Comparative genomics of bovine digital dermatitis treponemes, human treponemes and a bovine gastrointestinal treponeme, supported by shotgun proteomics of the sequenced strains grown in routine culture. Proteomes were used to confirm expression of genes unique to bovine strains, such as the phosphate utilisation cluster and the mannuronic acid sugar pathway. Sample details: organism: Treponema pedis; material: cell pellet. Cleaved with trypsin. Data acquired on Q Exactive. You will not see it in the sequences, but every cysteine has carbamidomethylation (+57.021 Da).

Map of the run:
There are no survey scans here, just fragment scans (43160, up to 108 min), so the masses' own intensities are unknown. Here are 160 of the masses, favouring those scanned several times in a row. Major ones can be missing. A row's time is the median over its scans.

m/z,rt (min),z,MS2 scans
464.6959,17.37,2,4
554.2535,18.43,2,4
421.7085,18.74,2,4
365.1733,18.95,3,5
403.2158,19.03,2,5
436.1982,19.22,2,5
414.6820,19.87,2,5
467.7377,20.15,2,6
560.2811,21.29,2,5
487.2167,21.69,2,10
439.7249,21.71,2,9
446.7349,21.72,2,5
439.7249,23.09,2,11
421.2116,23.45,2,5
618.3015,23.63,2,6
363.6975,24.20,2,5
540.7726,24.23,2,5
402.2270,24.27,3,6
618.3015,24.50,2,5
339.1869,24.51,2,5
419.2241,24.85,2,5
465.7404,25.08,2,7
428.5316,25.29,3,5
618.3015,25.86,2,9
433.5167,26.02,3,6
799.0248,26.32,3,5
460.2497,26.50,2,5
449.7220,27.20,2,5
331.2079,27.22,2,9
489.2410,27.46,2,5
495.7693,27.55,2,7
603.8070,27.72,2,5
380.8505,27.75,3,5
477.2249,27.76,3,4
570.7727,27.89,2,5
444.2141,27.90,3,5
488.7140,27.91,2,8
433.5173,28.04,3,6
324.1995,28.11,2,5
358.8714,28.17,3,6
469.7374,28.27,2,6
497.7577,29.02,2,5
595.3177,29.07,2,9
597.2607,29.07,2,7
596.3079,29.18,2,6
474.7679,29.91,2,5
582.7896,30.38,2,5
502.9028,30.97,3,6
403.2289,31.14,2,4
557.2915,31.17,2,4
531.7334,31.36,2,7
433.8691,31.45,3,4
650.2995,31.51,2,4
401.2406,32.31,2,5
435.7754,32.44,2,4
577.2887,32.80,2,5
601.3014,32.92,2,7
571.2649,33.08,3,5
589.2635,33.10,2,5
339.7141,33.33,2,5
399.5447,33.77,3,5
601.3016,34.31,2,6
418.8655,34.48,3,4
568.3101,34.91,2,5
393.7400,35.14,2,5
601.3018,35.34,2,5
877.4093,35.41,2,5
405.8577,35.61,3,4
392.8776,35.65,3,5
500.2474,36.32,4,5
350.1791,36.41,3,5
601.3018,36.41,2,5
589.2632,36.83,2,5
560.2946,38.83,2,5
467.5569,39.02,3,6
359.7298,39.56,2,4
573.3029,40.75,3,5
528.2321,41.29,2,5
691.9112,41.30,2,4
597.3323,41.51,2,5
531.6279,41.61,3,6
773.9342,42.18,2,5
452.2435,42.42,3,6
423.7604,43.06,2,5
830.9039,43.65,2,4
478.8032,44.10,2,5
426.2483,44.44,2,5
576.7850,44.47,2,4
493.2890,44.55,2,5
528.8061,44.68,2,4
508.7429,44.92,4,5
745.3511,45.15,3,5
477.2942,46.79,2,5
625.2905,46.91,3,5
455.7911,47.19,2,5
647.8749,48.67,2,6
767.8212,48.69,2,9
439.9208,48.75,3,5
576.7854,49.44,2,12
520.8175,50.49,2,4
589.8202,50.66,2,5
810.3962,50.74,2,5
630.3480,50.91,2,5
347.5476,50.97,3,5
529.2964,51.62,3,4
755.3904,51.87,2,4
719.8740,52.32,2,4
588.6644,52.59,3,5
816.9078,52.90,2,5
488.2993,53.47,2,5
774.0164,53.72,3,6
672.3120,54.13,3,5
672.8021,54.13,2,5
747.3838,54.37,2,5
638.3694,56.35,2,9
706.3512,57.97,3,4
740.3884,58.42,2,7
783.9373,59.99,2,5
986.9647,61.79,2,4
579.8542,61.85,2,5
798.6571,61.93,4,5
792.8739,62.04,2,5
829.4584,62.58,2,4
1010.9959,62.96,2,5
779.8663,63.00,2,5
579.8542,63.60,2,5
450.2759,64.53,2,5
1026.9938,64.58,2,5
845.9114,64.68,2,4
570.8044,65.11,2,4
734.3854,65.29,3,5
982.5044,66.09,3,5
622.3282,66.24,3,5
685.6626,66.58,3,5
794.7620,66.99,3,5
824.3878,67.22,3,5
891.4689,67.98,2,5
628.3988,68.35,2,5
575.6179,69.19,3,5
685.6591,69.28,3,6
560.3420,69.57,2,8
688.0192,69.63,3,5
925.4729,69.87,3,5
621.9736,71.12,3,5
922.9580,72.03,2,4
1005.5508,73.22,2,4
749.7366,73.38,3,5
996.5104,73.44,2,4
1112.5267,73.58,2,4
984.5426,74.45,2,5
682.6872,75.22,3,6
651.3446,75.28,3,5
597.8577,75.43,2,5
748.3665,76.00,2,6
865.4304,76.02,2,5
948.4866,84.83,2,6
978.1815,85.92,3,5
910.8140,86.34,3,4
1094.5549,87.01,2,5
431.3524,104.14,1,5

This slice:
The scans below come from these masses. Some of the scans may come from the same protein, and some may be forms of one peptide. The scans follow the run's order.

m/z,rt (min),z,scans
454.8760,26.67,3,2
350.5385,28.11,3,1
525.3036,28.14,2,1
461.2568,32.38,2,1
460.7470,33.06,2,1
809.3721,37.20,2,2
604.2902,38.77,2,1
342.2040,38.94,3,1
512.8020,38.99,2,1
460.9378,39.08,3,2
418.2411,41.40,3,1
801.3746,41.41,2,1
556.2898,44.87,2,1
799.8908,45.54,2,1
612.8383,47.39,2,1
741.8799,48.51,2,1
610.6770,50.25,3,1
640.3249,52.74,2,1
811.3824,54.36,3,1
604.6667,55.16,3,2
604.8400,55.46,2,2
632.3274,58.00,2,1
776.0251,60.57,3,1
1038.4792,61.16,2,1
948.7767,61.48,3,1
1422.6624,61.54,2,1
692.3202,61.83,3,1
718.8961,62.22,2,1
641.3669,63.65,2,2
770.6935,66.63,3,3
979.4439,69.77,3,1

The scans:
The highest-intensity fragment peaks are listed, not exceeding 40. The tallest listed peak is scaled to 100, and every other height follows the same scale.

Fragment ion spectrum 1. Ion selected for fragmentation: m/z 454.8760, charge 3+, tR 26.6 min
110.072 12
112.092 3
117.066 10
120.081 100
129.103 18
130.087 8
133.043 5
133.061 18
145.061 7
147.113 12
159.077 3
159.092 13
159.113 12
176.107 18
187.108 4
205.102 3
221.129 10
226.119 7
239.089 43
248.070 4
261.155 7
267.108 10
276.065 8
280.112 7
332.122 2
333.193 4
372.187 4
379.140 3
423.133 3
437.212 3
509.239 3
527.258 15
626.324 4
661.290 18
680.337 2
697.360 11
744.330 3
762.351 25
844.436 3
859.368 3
Assignment: GSVDCFAVHENK, probability 99%
Interpreted peaks: 110.072 [imm(H)] | 117.066 [a_2] | 120.081 [imm(F)] | 129.103 [y_1-18] | 130.087 [y_1-17] | 133.043 [imm(C(cam))] | 145.061 [b_2] | 147.113 [y_1] | 159.113 [internal SV-28] | 187.108 [internal SV] | 226.119 [b_3-18] | 248.070 [internal DC-28] | 261.155 [y_2] | 267.108 [internal HE] | 276.065 [internal DC] | 372.187 [y_3-18] | 423.133 [internal DCF] | 437.212 [internal AVHE] | 527.258 [y_4] | 626.324 [y_5] | 680.337 [y_6-17] | 697.360 [y_6] | 844.436 [y_7]

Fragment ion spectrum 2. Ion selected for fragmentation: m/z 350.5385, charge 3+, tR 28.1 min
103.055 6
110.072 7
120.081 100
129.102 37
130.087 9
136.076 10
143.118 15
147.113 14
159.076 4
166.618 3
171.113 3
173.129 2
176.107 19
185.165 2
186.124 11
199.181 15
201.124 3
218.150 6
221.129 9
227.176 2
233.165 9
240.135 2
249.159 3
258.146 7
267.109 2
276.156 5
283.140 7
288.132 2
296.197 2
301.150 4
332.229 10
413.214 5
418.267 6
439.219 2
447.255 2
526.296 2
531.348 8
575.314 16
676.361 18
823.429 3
Assignment: IIFTGADGKK, probability 99%
Interpreted peaks: 120.081 [imm(F)] | 129.102 [y_1-18] | 130.087 [y_1-17] | 147.113 [y_1] | 159.076 [internal TG] | 166.618 [y_3^2] | 186.124 [internal GK] | 199.181 [a_2] | 227.176 [b_2] | 301.150 [internal DGK] | 332.229 [y_3] | 447.255 [y_4] | 575.314 [y_6] | 676.361 [y_7] | 823.429 [y_8]

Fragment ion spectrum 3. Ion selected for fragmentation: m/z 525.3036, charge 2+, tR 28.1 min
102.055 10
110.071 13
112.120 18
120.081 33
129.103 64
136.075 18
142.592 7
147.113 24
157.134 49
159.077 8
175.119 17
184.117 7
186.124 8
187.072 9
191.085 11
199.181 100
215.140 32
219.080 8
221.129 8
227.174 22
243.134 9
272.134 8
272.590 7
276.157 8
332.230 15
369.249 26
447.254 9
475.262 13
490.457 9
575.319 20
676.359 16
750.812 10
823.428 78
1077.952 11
The same neutral mass as scan 2, in a different charge state and at about the same time. Shared peaks include that scan's b_2, y_1, y_3, y_4, y_6, y_7 and y_8.
Assignment: IIFTGADGKK, probability 99%
Interpreted peaks: 120.081 [imm(F)] | 129.103 [y_1-18] | 147.113 [y_1] | 159.077 [internal TG] | 186.124 [internal GK] | 187.072 [internal AD] | 199.181 [a_2] | 227.174 [b_2] | 332.230 [y_3] | 447.254 [y_4] | 575.319 [y_6] | 676.359 [y_7] | 823.428 [y_8]

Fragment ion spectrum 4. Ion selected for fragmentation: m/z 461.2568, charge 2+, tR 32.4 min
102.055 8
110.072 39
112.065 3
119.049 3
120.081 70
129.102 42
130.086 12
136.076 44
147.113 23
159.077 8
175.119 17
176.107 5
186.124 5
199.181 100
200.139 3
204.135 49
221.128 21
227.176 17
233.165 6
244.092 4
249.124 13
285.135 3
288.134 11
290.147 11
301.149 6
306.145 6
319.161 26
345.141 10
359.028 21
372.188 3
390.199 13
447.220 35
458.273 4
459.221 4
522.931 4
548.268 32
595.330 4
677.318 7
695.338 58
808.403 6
Against scan 3, the neutral mass is about 128.09 Da lighter. Shared peaks include scan 3's b_2 and y_1. Moved by the same mass: that scan's y_3 to 204.135 (y_2 here), y_4 to 319.161 (y_3 here), y_6 to 447.220 (y_5 here), y_7 to 548.268 (y_6 here), y_8 to 695.338 (y_7 here).
Assignment: IIFTGADGK, probability 99%
Interpreted peaks: 120.081 [imm(F)] | 129.102 [y_1-18] | 130.086 [y_1-17] | 147.113 [y_1] | 159.077 [internal TG] | 186.124 [y_2-18] | 199.181 [a_2] | 204.135 [y_2] | 221.128 [internal FT-28] | 227.176 [b_2] | 244.092 [internal GAD] | 249.124 [internal FT] | 288.134 [internal FTG-18] | 301.149 [y_3-18] | 306.145 [internal FTG] | 319.161 [y_3] | 345.141 [internal TGAD] | 372.188 [y_4-18] | 390.199 [y_4] | 447.220 [y_5] | 548.268 [y_6] | 695.338 [y_7]

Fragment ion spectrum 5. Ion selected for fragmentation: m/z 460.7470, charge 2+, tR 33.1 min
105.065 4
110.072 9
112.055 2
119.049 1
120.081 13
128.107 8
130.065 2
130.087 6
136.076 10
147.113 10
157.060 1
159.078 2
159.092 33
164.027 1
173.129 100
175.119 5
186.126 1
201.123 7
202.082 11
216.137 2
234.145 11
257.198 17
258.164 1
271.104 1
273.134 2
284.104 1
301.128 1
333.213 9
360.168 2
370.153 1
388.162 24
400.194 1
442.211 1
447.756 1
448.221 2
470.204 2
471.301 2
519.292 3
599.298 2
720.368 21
Assignment: SISNWVSK, probability 99%
Interpreted peaks: 130.087 [y_1-17] | 147.113 [y_1] | 159.092 [imm(W)] | 173.129 [a_2] | 201.123 [b_2] | 202.082 [internal SN] | 216.137 [y_2-18] | 234.145 [y_2] | 273.134 [internal NW-28] | 301.128 [internal NW] | 333.213 [y_3] | 370.153 [internal SNW-18] | 388.162 [internal SNW] | 400.194 [internal NWV] | 519.292 [y_4] | 720.368 [y_6]

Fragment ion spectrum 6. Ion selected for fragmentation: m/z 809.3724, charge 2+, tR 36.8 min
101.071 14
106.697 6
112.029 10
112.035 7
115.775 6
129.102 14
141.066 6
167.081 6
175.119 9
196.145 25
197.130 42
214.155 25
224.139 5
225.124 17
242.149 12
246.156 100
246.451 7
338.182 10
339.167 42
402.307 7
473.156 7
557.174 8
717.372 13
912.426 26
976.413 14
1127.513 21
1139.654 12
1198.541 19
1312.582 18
Assignment: QLNASQSFM[+15.9949]YADAR, probability 90%
Interpreted peaks: 101.071 [a_1] | 175.119 [y_1] | 214.155 [a_2] | 224.139 [b_2-18] | 225.124 [b_2-17] | 242.149 [b_2] | 246.156 [y_2] | 338.182 [b_3-18] | 339.167 [b_3-17] | 912.426 [y_8-64] | 976.413 [y_8] | 1127.513 [y_10-64] | 1198.541 [y_11-64]

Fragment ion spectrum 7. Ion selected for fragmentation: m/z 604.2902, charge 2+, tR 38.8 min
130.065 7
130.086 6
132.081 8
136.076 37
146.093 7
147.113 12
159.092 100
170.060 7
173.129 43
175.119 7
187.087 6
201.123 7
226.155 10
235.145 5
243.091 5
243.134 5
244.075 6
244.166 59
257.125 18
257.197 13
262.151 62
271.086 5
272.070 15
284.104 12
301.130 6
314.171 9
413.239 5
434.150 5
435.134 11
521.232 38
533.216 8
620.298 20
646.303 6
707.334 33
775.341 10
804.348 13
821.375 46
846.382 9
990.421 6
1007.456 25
Assignment: SLWNSVGSDSR, probability 99%
Interpreted peaks: 159.092 [imm(W)] | 173.129 [a_2] | 175.119 [y_1] | 201.123 [b_2] | 262.151 [y_2] | 301.130 [internal WN] | 521.232 [y_5] | 620.298 [y_6] | 707.334 [y_7] | 804.348 [y_8-17] | 821.375 [y_8] | 990.421 [y_9-17] | 1007.456 [y_9]

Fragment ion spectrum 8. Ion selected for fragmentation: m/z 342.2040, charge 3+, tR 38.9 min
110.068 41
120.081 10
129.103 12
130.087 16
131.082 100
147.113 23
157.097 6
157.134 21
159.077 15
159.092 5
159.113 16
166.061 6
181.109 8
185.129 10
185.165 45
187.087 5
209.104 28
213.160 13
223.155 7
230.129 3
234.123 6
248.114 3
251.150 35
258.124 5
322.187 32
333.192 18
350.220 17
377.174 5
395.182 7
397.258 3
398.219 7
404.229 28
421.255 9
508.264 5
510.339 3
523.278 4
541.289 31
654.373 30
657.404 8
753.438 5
Assignment: SALVLHAWK, probability 99%
Interpreted peaks: 129.103 [y_1-18] | 130.087 [y_1-17] | 131.082 [a_2] | 147.113 [y_1] | 157.134 [internal AL-28] | 159.077 [b_2] | 159.092 [imm(W)] | 181.109 [internal HA-28] | 185.129 [internal AL] | 185.165 [internal LV-28] | 209.104 [internal HA] | 213.160 [internal LV] | 223.155 [internal LH-28] | 230.129 [internal AW-28] | 251.150 [internal LH] | 258.124 [internal AW] | 322.187 [internal LHA] | 333.192 [y_2] | 350.220 [internal VLH] | 395.182 [internal HAW] | 404.229 [y_3] | 421.255 [internal VLHA] | 508.264 [internal LHAW] | 523.278 [y_4-18] | 541.289 [y_4] | 654.373 [y_5] | 753.438 [y_6]

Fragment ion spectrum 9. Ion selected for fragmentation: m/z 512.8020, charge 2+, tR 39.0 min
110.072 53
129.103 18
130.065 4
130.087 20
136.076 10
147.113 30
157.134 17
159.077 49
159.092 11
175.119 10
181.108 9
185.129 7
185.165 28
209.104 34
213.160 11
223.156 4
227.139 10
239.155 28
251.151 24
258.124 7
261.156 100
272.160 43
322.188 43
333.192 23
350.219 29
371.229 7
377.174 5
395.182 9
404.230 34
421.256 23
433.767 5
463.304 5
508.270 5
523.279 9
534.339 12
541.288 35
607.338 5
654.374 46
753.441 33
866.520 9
Same neutral mass as scan 8, at another charge and at about the same time. Shared peaks include that scan's b_2, y_1, y_2, y_3, y_4, y_5 and y_6.
Assignment: SALVLHAWK, probability 99%
Interpreted peaks: 110.072 [imm(H)] | 129.103 [y_1-18] | 130.087 [y_1-17] | 147.113 [y_1] | 157.134 [internal AL-28] | 159.077 [b_2] | 159.092 [imm(W)] | 181.108 [internal HA-28] | 185.129 [internal AL] | 185.165 [internal LV-28] | 209.104 [internal HA] | 213.160 [internal LV] | 223.156 [internal LH-28] | 251.151 [internal LH] | 258.124 [internal AW] | 272.160 [b_3] | 322.188 [internal LHA] | 333.192 [y_2] | 350.219 [internal VLH] | 371.229 [b_4] | 395.182 [internal HAW] | 404.230 [y_3] | 421.256 [internal VLHA] | 433.767 [y_7^2] | 463.304 [internal LVLH] | 508.270 [internal LHAW] | 523.279 [y_4-18] | 541.288 [y_4] | 654.374 [y_5] | 753.441 [y_6] | 866.520 [y_7]

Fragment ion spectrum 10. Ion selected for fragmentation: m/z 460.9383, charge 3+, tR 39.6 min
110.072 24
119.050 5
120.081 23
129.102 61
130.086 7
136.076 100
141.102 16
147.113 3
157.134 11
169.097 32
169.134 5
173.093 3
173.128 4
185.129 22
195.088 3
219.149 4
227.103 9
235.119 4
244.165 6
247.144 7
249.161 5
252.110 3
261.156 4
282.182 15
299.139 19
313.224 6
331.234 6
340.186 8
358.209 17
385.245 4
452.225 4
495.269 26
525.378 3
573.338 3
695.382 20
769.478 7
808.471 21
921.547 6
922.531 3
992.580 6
Assignment: KYPAILSIHGGPK, probability 99%
Interpreted peaks: 110.072 [imm(H)] | 129.102 [y_1-18] | 130.086 [y_1-17] | 136.076 [imm(Y)] | 141.102 [internal PA-28] | 147.113 [y_1] | 157.134 [internal AI-28] | 169.097 [internal PA] | 185.129 [internal AI] | 195.088 [internal HG] | 244.165 [y_2] | 252.110 [internal HGG] | 282.182 [internal PAI] | 358.209 [y_4] | 385.245 [internal AILS] | 495.269 [y_5] | 573.338 [b_5] | 695.382 [y_7] | 808.471 [y_8] | 921.547 [y_9] | 992.580 [y_10]

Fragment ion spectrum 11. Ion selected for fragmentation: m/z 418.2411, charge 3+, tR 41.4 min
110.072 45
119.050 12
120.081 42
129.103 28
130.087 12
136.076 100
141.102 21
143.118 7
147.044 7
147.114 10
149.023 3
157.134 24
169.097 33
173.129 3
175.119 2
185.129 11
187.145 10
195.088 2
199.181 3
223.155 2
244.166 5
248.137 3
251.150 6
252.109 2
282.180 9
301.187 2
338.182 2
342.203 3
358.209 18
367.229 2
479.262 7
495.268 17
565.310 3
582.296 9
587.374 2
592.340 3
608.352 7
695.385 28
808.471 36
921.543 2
Against scan 10, this peptide measures about 128.09 Da lighter. The peaks in common include that scan's y_1, y_2, y_4, y_5, y_7 and y_8.
Assignment: YPAILSIHGGPK, probability 99%
Interpreted peaks: 110.072 [imm(H)] | 129.103 [y_1-18] | 130.087 [y_1-17] | 136.076 [imm(Y)] | 141.102 [internal PA-28] | 147.114 [y_1] | 157.134 [internal AI-28] | 169.097 [internal PA] | 185.129 [internal AI] | 195.088 [internal HG] | 223.155 [internal IH-28] | 244.166 [y_2] | 248.137 [y_5^2] | 251.150 [internal IH] | 252.109 [internal HGG] | 282.180 [internal PAI] | 301.187 [y_3] | 338.182 [internal SIH] | 358.209 [y_4] | 495.268 [y_5] | 608.352 [y_6] | 695.385 [y_7] | 808.471 [y_8]

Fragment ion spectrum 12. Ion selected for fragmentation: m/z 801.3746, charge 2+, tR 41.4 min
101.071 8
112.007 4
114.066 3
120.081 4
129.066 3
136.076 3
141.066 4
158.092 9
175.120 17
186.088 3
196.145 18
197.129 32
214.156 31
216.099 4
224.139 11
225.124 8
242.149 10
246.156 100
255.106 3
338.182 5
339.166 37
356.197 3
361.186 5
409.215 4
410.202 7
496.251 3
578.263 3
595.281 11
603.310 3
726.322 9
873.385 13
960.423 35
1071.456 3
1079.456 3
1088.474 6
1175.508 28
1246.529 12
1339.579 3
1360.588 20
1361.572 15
Compared with scan 6, this peptide measures about 16.00 Da lighter. The peaks in common include that scan's b_2, y_1 and y_2. Moved by the same mass: scan 6's y_8 to 960.423.
Assignment: QLNASQSFMYADAR, probability 99%
Interpreted peaks: 101.071 [a_1] | 120.081 [imm(F)] | 136.076 [imm(Y)] | 158.092 [y_1-17] | 175.120 [y_1] | 186.088 [internal NA] | 214.156 [a_2] | 216.099 [internal SQ] | 224.139 [b_2-18] | 225.124 [b_2-17] | 242.149 [b_2] | 246.156 [y_2] | 338.182 [b_3-18] | 339.166 [b_3-17] | 356.197 [b_3] | 361.186 [y_3] | 409.215 [b_4-18] | 410.202 [b_4-17] | 496.251 [b_5-18] | 578.263 [y_5-17] | 595.281 [y_5] | 726.322 [y_6] | 873.385 [y_7] | 960.423 [y_8] | 1071.456 [y_9-17] | 1088.474 [y_9] | 1175.508 [y_10] | 1246.529 [y_11] | 1339.579 [b_12-17] | 1360.588 [y_12]

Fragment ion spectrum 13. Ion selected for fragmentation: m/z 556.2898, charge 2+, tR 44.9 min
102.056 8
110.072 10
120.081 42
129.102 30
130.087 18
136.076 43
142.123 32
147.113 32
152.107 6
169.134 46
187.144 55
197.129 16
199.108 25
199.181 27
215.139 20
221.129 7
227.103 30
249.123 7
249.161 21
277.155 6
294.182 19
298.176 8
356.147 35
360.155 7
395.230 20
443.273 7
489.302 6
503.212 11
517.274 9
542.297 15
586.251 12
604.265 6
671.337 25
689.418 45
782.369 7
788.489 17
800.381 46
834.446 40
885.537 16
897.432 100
Assignment: ITPEEFTFK, probability 99%
Interpreted peaks: 102.056 [imm(E)] | 120.081 [imm(F)] | 129.102 [y_1-18] | 130.087 [y_1-17] | 147.113 [y_1] | 187.144 [a_2] | 197.129 [b_2-18] | 199.108 [internal TP] | 215.139 [b_2] | 221.129 [internal FT-28] | 227.103 [internal PE] | 249.123 [internal FT] | 277.155 [y_2-17] | 294.182 [y_2] | 356.147 [internal PEE] | 395.230 [y_3] | 503.212 [internal PEEF] | 542.297 [y_4] | 604.265 [internal PEEFT] | 671.337 [y_5] | 782.369 [y_6-18] | 800.381 [y_6] | 897.432 [y_7]
Another precursor seems to contribute: LLPVTVQTLK, 2+, precursor 556.36. Ions: 489.302 [y_4] | 689.418 [y_6] | 788.489 [y_7] | 885.537 [y_8]

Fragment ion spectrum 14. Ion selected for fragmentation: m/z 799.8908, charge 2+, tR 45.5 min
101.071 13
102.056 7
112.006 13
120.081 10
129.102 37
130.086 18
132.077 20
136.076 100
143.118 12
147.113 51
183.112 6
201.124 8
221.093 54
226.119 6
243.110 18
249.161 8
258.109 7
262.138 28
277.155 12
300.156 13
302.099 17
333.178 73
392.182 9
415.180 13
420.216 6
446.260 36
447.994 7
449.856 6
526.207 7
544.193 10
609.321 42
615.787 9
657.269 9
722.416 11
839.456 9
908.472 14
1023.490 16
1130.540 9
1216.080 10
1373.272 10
Assignment: YGINQDADIYIADK, probability 99%
Interpreted peaks: 101.071 [imm(Q)] | 129.102 [y_1-18] | 130.086 [y_1-17] | 136.076 [imm(Y)] | 147.113 [y_1] | 221.093 [b_2] | 243.110 [internal NQ] | 249.161 [internal IY-28] | 262.138 [y_2] | 277.155 [internal IY] | 300.156 [internal ADI] | 302.099 [internal DAD] | 333.178 [y_3] | 392.182 [internal DIY] | 415.180 [internal DADI] | 446.260 [y_4] | 609.321 [y_5] | 722.416 [y_6] | 908.472 [y_8] | 1023.490 [y_9]

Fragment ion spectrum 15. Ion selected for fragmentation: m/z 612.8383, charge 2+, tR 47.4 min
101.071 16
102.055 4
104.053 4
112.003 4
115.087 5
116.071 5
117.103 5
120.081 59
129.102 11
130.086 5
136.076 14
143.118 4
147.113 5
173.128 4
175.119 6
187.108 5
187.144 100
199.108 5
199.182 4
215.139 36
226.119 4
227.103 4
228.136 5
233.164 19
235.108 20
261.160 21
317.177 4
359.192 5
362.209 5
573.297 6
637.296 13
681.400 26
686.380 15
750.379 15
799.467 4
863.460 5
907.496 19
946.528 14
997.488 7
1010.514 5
Assignment: TLFLLNM[+15.9949]QTK, probability 99%
Interpreted peaks: 101.071 [imm(Q)] | 104.053 [imm(M)] | 120.081 [imm(F)] | 129.102 [y_1-18] | 130.086 [y_1-17] | 147.113 [y_1] | 187.144 [a_2] | 215.139 [b_2] | 228.136 [internal LN] | 233.164 [internal LF-28] | 261.160 [internal LF] | 359.192 [y_3-17] | 362.209 [b_3] | 573.297 [y_5-64] | 637.296 [y_5] | 686.380 [y_6-64] | 750.379 [y_6] | 799.467 [y_7-64] | 863.460 [y_7] | 946.528 [y_8-64]

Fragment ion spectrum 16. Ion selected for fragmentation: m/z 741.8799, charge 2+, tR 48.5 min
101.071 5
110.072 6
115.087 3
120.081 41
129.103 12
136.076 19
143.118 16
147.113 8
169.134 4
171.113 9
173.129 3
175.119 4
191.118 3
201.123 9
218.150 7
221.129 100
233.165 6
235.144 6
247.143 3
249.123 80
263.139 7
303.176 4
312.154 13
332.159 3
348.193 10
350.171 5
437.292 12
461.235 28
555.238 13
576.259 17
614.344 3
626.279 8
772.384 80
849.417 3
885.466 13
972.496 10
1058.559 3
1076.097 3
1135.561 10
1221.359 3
Assignment: TFVYSLPVDGGEAK, probability 99%
Interpreted peaks: 120.081 [imm(F)] | 129.103 [y_1-18] | 136.076 [imm(Y)] | 147.113 [y_1] | 201.123 [y_2-17] | 218.150 [y_2] | 221.129 [a_2] | 235.144 [internal VY-28] | 247.143 [internal FV] | 249.123 [b_2] | 263.139 [internal VY] | 312.154 [internal PVD] | 332.159 [internal VYS-18] | 348.193 [b_3] | 350.171 [internal VYS] | 461.235 [y_5] | 555.238 [internal PVDGGE] | 576.259 [y_6] | 772.384 [y_8] | 885.466 [y_9] | 972.496 [y_10] | 1135.561 [y_11]

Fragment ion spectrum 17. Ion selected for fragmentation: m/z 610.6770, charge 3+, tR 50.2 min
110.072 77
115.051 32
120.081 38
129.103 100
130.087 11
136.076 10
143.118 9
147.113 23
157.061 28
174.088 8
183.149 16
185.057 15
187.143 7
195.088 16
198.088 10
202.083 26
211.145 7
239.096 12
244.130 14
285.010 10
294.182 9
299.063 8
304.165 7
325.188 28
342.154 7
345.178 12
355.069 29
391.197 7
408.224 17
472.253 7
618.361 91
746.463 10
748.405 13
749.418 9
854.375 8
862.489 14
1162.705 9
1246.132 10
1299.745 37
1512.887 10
Assignment: SNGSALHGFVLKPLNFK with an M+1 precursor, probability 99%
Interpreted peaks: 110.072 [imm(H)] | 120.081 [imm(F)] | 129.103 [y_1-18] | 130.087 [y_1-17] | 147.113 [y_1] | 174.088 [a_2] | 183.149 [internal PL-28] | 185.057 [b_2-17] | 195.088 [internal HG] | 202.083 [b_2] | 211.145 [internal PL] | 294.182 [y_2] | 304.165 [internal GFV] | 325.188 [internal PLN] | 342.154 [internal HGF] | 391.197 [y_3-17] | 408.224 [y_3] | 472.253 [internal PLNF] | 618.361 [y_5] | 746.463 [y_6] | 854.375 [b_9-17] | 862.489 [y_16-18^2] | 1162.705 [y_10] | 1299.745 [y_11]

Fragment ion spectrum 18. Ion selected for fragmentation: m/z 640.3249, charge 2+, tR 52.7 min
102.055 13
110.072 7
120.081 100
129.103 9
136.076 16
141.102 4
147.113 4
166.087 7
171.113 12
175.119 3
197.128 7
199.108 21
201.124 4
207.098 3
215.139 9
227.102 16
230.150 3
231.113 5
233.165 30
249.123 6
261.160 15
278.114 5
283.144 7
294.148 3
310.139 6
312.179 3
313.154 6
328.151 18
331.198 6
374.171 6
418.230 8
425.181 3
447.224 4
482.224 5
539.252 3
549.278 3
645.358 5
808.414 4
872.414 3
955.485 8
Assignment: LFFYNLSTM[+15.9949]K, probability 99%
Interpreted peaks: 120.081 [imm(F)] | 129.103 [y_1-18] | 136.076 [imm(Y)] | 147.113 [y_1] | 201.124 [internal LS] | 230.150 [y_2-64] | 233.165 [a_2] | 261.160 [b_2] | 278.114 [internal YN] | 294.148 [y_2] | 331.198 [y_3-64] | 418.230 [y_4-64] | 425.181 [internal FYN] | 482.224 [y_4] | 645.358 [y_6-64] | 808.414 [y_7-64] | 872.414 [y_7] | 955.485 [y_8-64]

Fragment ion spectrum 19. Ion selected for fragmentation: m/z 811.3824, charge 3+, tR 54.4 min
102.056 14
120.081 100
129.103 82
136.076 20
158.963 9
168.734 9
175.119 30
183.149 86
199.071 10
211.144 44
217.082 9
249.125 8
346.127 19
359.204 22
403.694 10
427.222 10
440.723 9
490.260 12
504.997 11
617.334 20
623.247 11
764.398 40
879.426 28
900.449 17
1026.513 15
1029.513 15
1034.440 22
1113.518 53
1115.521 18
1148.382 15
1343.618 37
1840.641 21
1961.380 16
Assignment: GVPLTDEFTETESFDFNKAER, probability 90%
Interpreted peaks: 102.056 [imm(E)] | 120.081 [imm(F)] | 129.103 [a_2] | 175.119 [y_1] | 183.149 [internal PL-28] | 199.071 [internal TD-18] | 211.144 [internal PL] | 217.082 [internal TD] | 249.125 [internal FT] | 617.334 [y_5] | 764.398 [y_6] | 879.426 [y_7] | 1026.513 [y_8] | 1113.518 [y_9] | 1343.618 [y_11]

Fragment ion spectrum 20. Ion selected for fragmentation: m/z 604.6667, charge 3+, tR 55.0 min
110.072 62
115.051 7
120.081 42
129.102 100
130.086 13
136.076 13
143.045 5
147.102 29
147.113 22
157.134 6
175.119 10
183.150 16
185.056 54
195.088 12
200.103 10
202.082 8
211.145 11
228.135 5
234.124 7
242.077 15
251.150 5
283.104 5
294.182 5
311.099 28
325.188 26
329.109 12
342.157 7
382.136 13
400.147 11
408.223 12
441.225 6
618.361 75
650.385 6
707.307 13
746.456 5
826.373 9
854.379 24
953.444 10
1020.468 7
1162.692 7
Assignment: SN[-17.0265]GSALHGFVLKPLNFK, probability 70%
Interpreted peaks: 110.072 [imm(H)] | 120.081 [imm(F)] | 129.102 [y_1-18] | 130.086 [y_1-17] | 147.113 [y_1] | 183.150 [internal PL-28] | 185.056 [b_2] | 195.088 [internal HG] | 211.145 [internal PL] | 228.135 [internal LN] | 242.077 [b_3] | 251.150 [internal LH] | 294.182 [y_2] | 311.099 [b_4-18] | 325.188 [internal PLN] | 329.109 [b_4] | 342.157 [internal HGF] | 382.136 [b_5-18] | 400.147 [b_5] | 408.223 [y_3] | 441.225 [internal HGFV] | 618.361 [y_5] | 650.385 [y_11^2] | 707.307 [b_8] | 746.456 [y_6] | 854.379 [b_9] | 953.444 [b_10] | 1162.692 [y_10]

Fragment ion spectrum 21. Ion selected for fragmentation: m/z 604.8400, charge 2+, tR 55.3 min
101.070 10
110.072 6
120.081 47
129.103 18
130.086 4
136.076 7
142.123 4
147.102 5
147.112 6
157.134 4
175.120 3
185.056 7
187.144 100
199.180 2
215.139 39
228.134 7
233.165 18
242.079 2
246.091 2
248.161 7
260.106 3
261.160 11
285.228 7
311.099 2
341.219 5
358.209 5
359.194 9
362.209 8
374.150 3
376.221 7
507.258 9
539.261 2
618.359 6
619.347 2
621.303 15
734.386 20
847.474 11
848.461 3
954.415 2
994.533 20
Against scan 15, the neutral mass is about 16.00 Da lighter. Shared peaks include that scan's b_2, b_3 and y_1. Moved by the same mass: that scan's y_5 to 621.303, y_6 to 734.386, y_7 to 847.474.
Assignment: TLFLLNMQTK, probability 99%
Interpreted peaks: 101.070 [imm(Q)] | 120.081 [imm(F)] | 129.103 [y_1-18] | 130.086 [y_1-17] | 147.112 [y_1] | 187.144 [a_2] | 215.139 [b_2] | 228.134 [internal LN] | 233.165 [internal LF-28] | 246.091 [internal NM] | 248.161 [y_2] | 260.106 [internal MQ] | 261.160 [internal LF] | 341.219 [internal LLN] | 358.209 [y_3-18] | 359.194 [y_3-17] | 362.209 [b_3] | 374.150 [internal NMQ] | 376.221 [y_3] | 507.258 [y_4] | 621.303 [y_5] | 734.386 [y_6] | 847.474 [y_7] | 994.533 [y_8]

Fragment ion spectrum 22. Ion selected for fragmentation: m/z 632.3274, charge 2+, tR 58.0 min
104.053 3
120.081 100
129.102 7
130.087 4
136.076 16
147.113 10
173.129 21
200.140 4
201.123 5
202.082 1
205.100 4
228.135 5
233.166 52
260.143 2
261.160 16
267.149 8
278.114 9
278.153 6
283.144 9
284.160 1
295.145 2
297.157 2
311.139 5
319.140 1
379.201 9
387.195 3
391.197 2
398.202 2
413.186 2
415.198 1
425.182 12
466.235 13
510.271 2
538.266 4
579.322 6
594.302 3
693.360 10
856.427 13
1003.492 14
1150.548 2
Compared with scan 18, this peptide measures about 15.99 Da lighter. Recurring here: scan 18's b_2 and y_1. Shifted by that mass: scan 18's y_2 to 278.153, y_4 to 466.235, y_7 to 856.427.
Assignment: LFFYNLSTMK, probability 99%
Interpreted peaks: 104.053 [imm(M)] | 120.081 [imm(F)] | 129.102 [y_1-18] | 130.087 [y_1-17] | 136.076 [imm(Y)] | 147.113 [y_1] | 173.129 [internal LS-28] | 200.140 [internal NL-28] | 201.123 [internal LS] | 228.135 [internal NL] | 233.166 [a_2] | 260.143 [y_2-18] | 261.160 [b_2] | 267.149 [internal FF-28] | 278.114 [internal YN] | 278.153 [y_2] | 283.144 [internal FY-28] | 295.145 [internal FF] | 311.139 [internal FY] | 379.201 [y_3] | 391.197 [internal YNL] | 425.182 [internal FYN] | 466.235 [y_4] | 538.266 [internal FYNL] | 579.322 [y_5] | 693.360 [y_6] | 856.427 [y_7] | 1003.492 [y_8]

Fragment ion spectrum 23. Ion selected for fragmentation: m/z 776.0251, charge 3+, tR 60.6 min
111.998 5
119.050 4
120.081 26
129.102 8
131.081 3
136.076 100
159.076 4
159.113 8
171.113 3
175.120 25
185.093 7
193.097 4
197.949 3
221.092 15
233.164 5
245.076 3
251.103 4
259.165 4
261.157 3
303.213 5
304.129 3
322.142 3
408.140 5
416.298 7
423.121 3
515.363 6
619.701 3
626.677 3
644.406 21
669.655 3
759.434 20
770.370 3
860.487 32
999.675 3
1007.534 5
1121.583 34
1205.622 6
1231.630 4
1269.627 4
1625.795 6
Assignment: YGTTDYEDLM[+15.9949]NFTDEVLKR, probability 99%
Interpreted peaks: 120.081 [imm(F)] | 131.081 [internal GT-28] | 136.076 [imm(Y)] | 159.076 [internal GT] | 175.120 [y_1] | 193.097 [a_2] | 221.092 [b_2] | 245.076 [internal ED] | 303.213 [y_2] | 304.129 [b_3-18] | 322.142 [b_3] | 408.140 [internal DYE] | 416.298 [y_3] | 515.363 [y_4] | 644.406 [y_5] | 759.434 [y_6] | 860.487 [y_7] | 1007.534 [y_8] | 1121.583 [y_9] | 1625.795 [y_13]

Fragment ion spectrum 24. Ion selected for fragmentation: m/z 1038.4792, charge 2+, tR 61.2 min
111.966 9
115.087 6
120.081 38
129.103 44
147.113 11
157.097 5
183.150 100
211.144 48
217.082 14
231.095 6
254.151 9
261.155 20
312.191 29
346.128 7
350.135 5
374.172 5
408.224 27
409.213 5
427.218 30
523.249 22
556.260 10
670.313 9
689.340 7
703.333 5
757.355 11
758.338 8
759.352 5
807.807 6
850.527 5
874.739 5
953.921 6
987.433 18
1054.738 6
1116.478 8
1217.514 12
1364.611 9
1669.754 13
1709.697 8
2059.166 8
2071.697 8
Against scan 19, this peptide measures about 356.18 Da lighter. Moved by the same mass: scan 19's y_5 to 261.155 (y_2 here), y_6 to 408.224 (y_3 here), y_7 to 523.249 (y_4 here), y_11 to 987.433 (y_8 here).
Assignment: GVPLTDEFTETESFDFNK, probability 99%
Interpreted peaks: 120.081 [imm(F)] | 129.103 [a_2] | 147.113 [y_1] | 157.097 [b_2] | 183.150 [internal PL-28] | 211.144 [internal PL] | 217.082 [internal TD] | 231.095 [internal TE] | 254.151 [b_3] | 261.155 [y_2] | 312.191 [internal PLT] | 350.135 [internal SFD] | 408.224 [y_3] | 427.218 [internal PLTD] | 523.249 [y_4] | 556.260 [internal PLTDE] | 670.313 [y_5] | 757.355 [y_6] | 987.433 [y_8] | 1116.478 [y_9] | 1217.514 [y_10] | 1364.611 [y_11] | 1709.697 [y_14]

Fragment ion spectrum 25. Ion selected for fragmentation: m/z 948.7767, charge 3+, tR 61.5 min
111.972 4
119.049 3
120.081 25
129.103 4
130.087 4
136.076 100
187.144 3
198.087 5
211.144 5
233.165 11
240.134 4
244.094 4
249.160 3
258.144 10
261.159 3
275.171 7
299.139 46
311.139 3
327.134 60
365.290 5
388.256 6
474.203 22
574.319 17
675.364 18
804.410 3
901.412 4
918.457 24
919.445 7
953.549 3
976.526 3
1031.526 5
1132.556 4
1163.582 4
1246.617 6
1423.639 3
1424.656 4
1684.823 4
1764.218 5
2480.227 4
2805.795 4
Assignment: YYFITTEDDSSYINTINETGEIQK, probability 90%
Interpreted peaks: 120.081 [imm(F)] | 129.103 [y_1-18] | 130.087 [y_1-17] | 136.076 [imm(Y)] | 233.165 [internal FI-28] | 244.094 [internal NE] | 258.144 [y_2-17] | 261.159 [internal FI] | 275.171 [y_2] | 299.139 [a_2] | 311.139 [internal YF] | 327.134 [b_2] | 388.256 [y_3] | 474.203 [b_3] | 574.319 [y_5] | 675.364 [y_6] | 804.410 [y_7] | 918.457 [y_8] | 1246.617 [y_11]

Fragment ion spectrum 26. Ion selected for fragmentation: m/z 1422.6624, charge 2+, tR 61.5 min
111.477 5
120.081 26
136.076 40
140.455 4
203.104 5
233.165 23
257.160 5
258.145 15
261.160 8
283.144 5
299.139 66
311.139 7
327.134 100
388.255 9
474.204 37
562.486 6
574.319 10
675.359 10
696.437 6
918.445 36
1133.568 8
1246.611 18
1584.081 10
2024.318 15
Same neutral mass as scan 25, at another charge and at about the same time. Shared peaks include that scan's b_2, b_3, y_3, y_5, y_6, y_8 and y_11.
Assignment: YYFITTEDDSSYINTINETGEIQK, probability 90%
Interpreted peaks: 120.081 [imm(F)] | 136.076 [imm(Y)] | 203.104 [internal TT] | 233.165 [internal FI-28] | 257.160 [y_2-18] | 258.145 [y_2-17] | 261.160 [internal FI] | 283.144 [internal YF-28] | 299.139 [a_2] | 311.139 [internal YF] | 327.134 [b_2] | 388.255 [y_3] | 474.204 [b_3] | 574.319 [y_5] | 675.359 [y_6] | 918.445 [y_8] | 1246.611 [y_11]

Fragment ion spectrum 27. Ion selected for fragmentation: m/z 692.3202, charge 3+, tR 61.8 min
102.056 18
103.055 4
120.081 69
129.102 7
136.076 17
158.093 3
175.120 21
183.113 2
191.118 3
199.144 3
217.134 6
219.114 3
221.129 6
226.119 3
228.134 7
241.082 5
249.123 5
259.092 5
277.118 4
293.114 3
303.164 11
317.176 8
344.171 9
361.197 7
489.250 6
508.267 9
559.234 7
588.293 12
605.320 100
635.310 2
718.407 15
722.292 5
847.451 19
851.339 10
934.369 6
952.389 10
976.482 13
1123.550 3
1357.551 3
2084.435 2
Assignment: KDEADYETFEEIPFWR, probability 99%
Interpreted peaks: 102.056 [imm(E)] | 120.081 [imm(F)] | 136.076 [imm(Y)] | 158.093 [y_1-17] | 175.120 [y_1] | 221.129 [internal TF-28] | 226.119 [b_2-18] | 241.082 [internal EE-18] | 249.123 [internal TF] | 259.092 [internal EE] | 277.118 [internal FE] | 293.114 [internal YE] | 303.164 [y_4^2] | 344.171 [y_2-17] | 361.197 [y_2] | 508.267 [y_3] | 559.234 [b_5] | 588.293 [y_4-17] | 605.320 [y_4] | 718.407 [y_5] | 722.292 [b_6] | 847.451 [y_6] | 851.339 [b_7] | 934.369 [b_8-18] | 952.389 [b_8] | 976.482 [y_7] | 1123.550 [y_8] | 1357.551 [b_11]

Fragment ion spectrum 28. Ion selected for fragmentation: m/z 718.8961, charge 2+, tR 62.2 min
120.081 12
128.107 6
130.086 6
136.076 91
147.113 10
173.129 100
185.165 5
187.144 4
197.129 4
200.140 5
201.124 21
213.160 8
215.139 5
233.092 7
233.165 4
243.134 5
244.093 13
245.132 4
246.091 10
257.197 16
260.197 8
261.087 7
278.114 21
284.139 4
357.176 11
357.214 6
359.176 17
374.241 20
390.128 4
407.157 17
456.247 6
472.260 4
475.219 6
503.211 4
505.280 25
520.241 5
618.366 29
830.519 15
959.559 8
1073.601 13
Assignment: SIYNELVLMNLK, probability 99%
Interpreted peaks: 130.086 [y_1-17] | 136.076 [imm(Y)] | 147.113 [y_1] | 173.129 [a_2] | 185.165 [internal LV-28] | 201.124 [b_2] | 213.160 [internal LV] | 215.139 [internal EL-28] | 243.134 [internal EL] | 244.093 [internal NE] | 245.132 [internal LM] | 246.091 [internal MN] | 260.197 [y_2] | 278.114 [internal YN] | 357.176 [internal NEL] | 357.214 [y_3-17] | 359.176 [internal LMN] | 374.241 [y_3] | 407.157 [internal YNE] | 456.247 [internal NELV] | 472.260 [internal LMNL] | 505.280 [y_4] | 520.241 [internal IYNE] | 618.366 [y_5] | 830.519 [y_7] | 959.559 [y_8] | 1073.601 [y_9]

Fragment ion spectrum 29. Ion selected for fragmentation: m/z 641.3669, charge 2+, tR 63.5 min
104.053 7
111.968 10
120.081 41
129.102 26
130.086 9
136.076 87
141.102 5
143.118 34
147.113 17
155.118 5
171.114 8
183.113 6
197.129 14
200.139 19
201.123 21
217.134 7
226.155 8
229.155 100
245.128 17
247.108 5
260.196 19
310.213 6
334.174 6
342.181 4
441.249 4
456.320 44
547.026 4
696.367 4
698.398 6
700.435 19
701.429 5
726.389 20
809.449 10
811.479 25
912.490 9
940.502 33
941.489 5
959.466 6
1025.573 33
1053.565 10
Assignment: AVYTFPFPVLK, probability 99%
Interpreted peaks: 120.081 [imm(F)] | 129.102 [y_1-18] | 130.086 [y_1-17] | 136.076 [imm(Y)] | 143.118 [a_2] | 147.113 [y_1] | 171.114 [b_2] | 260.196 [y_2] | 310.213 [internal PVL] | 334.174 [b_3] | 342.181 [internal PFP] | 441.249 [internal PFPV] | 456.320 [y_4] | 700.435 [y_6]

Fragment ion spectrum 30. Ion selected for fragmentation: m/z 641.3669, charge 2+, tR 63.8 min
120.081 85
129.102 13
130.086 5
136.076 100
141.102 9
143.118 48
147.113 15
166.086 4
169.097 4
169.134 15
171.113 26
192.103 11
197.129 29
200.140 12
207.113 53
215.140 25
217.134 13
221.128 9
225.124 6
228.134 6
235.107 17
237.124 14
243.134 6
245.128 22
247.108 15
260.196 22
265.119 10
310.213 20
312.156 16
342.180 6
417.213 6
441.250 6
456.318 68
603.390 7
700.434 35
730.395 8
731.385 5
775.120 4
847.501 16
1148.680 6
The same precursor as scan 29 and at about the same time. Shared peaks include that scan's b_2, y_1, y_2, y_4 and y_6.
Assignment: AVYTFPFPVLK, probability 99%
Interpreted peaks: 120.081 [imm(F)] | 129.102 [y_1-18] | 130.086 [y_1-17] | 136.076 [imm(Y)] | 143.118 [a_2] | 147.113 [y_1] | 169.134 [internal PV-28] | 171.113 [b_2] | 197.129 [internal PV] | 217.134 [internal FP-28] | 237.124 [internal YT-28] | 245.128 [internal FP] | 247.108 [internal YT-18] | 260.196 [y_2] | 265.119 [internal YT] | 310.213 [internal PVL] | 342.180 [internal PFP] | 417.213 [b_4-18] | 441.250 [internal PFPV] | 456.318 [y_4] | 603.390 [y_5] | 700.434 [y_6] | 847.501 [y_7]

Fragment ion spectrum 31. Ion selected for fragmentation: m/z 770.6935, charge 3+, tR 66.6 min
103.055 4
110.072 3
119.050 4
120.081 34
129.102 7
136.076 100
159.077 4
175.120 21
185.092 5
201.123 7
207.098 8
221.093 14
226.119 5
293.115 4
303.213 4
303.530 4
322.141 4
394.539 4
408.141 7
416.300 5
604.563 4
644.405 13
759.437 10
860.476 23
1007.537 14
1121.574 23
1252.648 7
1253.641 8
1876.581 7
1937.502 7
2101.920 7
Against scan 23, this peptide measures about 15.99 Da lighter. Shared peaks include scan 23's y_1, y_2, y_3, y_5, y_6, y_7, y_8 and y_9.
Assignment: YGTTDYEDLMNFTDEVLKR, probability 99%
Interpreted peaks: 120.081 [imm(F)] | 136.076 [imm(Y)] | 159.077 [internal GT] | 175.120 [y_1] | 221.093 [b_2] | 293.115 [internal YE] | 303.213 [y_2] | 322.141 [b_3] | 408.141 [internal DYE] | 416.300 [y_3] | 644.405 [y_5] | 759.437 [y_6] | 860.476 [y_7] | 1007.537 [y_8] | 1121.574 [y_9] | 1252.648 [y_10] | 1253.641 [y_10+i]

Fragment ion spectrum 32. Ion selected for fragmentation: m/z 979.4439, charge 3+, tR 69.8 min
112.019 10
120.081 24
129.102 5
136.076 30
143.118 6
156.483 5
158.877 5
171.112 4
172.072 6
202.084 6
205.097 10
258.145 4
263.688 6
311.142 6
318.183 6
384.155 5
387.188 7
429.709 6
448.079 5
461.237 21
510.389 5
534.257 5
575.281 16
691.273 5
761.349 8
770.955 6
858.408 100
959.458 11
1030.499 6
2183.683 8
Assignment: FGITDIGYYFNSDQNGNATPWNGQEK, probability 90%
Interpreted peaks: 120.081 [imm(F)] | 129.102 [y_1-18] | 136.076 [imm(Y)] | 143.118 [internal GI-28] | 171.112 [internal GI] | 172.072 [internal NG] | 202.084 [internal NS] | 205.097 [b_2] | 258.145 [y_2-18] | 311.142 [internal YF] | 318.183 [b_3] | 384.155 [internal GYY] | 387.188 [y_3-17] | 429.709 [y_7^2] | 461.237 [y_4] | 534.257 [b_5] | 575.281 [y_5] | 761.349 [y_6] | 858.408 [y_7] | 959.458 [y_8] | 1030.499 [b_9]

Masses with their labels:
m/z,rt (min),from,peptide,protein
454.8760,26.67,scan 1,GSVDCFAVHENK,Peptidase S9 prolyl oligopeptidase (S6A342)
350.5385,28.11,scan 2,IIFTGADGKK,Peptidase S9 prolyl oligopeptidase (S6A342)
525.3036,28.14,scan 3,IIFTGADGKK,Peptidase S9 prolyl oligopeptidase (S6A342)
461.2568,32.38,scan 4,IIFTGADGK,Peptidase S9 prolyl oligopeptidase (S6A342)
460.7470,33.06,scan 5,SISNWVSK,Peptidase S9 prolyl oligopeptidase (S6A342)
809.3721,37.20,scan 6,QLNASQSFM[+15.9949]YADAR,Peptidase S9 prolyl oligopeptidase (S6A342)
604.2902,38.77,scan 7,SLWNSVGSDSR,Peptidase S9 prolyl oligopeptidase (S6A342)
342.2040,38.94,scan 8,SALVLHAWK,Peptidase S9 prolyl oligopeptidase (S6A342)
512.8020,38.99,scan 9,SALVLHAWK,Peptidase S9 prolyl oligopeptidase (S6A342)
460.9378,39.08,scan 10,KYPAILSIHGGPK,Peptidase S9 prolyl oligopeptidase (S6A342)
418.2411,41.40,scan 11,YPAILSIHGGPK,Peptidase S9 prolyl oligopeptidase (S6A342)
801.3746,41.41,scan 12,QLNASQSFMYADAR,Peptidase S9 prolyl oligopeptidase (S6A342)
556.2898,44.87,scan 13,ITPEEFTFK,Peptidase S9 prolyl oligopeptidase (S6A342)
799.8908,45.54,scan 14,YGINQDADIYIADK,Peptidase S9 prolyl oligopeptidase (S6A342)
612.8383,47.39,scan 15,TLFLLNM[+15.9949]QTK,Peptidase S9 prolyl oligopeptidase (S6A342)
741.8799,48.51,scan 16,TFVYSLPVDGGEAK,Peptidase S9 prolyl oligopeptidase (S6A342)
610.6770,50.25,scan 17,SNGSALHGFVLKPLNFK with an M+1 precursor,Peptidase S9 prolyl oligopeptidase (S6A342)
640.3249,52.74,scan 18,LFFYNLSTM[+15.9949]K,Peptidase S9 prolyl oligopeptidase (S6A342)
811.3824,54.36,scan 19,GVPLTDEFTETESFDFNKAER,Peptidase S9 prolyl oligopeptidase (S6A342)
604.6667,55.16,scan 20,SN[-17.0265]GSALHGFVLKPLNFK (uncertain),"Peptidase S9 prolyl oligopeptidase (S6A342), if the peptide is right"
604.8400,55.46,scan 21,TLFLLNMQTK,Peptidase S9 prolyl oligopeptidase (S6A342)
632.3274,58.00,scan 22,LFFYNLSTMK,Peptidase S9 prolyl oligopeptidase (S6A342)
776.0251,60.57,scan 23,YGTTDYEDLM[+15.9949]NFTDEVLKR,Peptidase S9 prolyl oligopeptidase (S6A342)
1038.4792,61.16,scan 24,GVPLTDEFTETESFDFNK,Peptidase S9 prolyl oligopeptidase (S6A342)
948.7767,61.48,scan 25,YYFITTEDDSSYINTINETGEIQK,Peptidase S9 prolyl oligopeptidase (S6A342)
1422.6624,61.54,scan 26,YYFITTEDDSSYINTINETGEIQK,Peptidase S9 prolyl oligopeptidase (S6A342)
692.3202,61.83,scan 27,KDEADYETFEEIPFWR,Peptidase S9 prolyl oligopeptidase (S6A342)
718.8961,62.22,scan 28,SIYNELVLMNLK,Peptidase S9 prolyl oligopeptidase (S6A342)
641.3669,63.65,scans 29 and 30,AVYTFPFPVLK,Peptidase S9 prolyl oligopeptidase (S6A342)
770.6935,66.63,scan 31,YGTTDYEDLMNFTDEVLKR,Peptidase S9 prolyl oligopeptidase (S6A342)
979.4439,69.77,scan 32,FGITDIGYYFNSDQNGNATPWNGQEK,Peptidase S9 prolyl oligopeptidase (S6A342)

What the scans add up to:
- Scans 1, 2, 3, 4, 5, 6, 7, 8, 9, 10, 11, 12, 13, 14, 15, 16, 17, 18, 19, 21, 22, 23, 24, 25, 26, 27, 28, 29, 30, 31 and 32: 23 peptides of Peptidase S9 prolyl oligopeptidase (TPE_0725, S6A342, Treponema pedis). These scans cover residues 44-53, 91-115, 123-131, 148-163, 176-206, 220-231, 237-250, 256-279, 294-304, 318-341, 347-358, 396-421, 425-437, 480-498 and 537-570 of its 656 residues. Scan 20 may belong here too.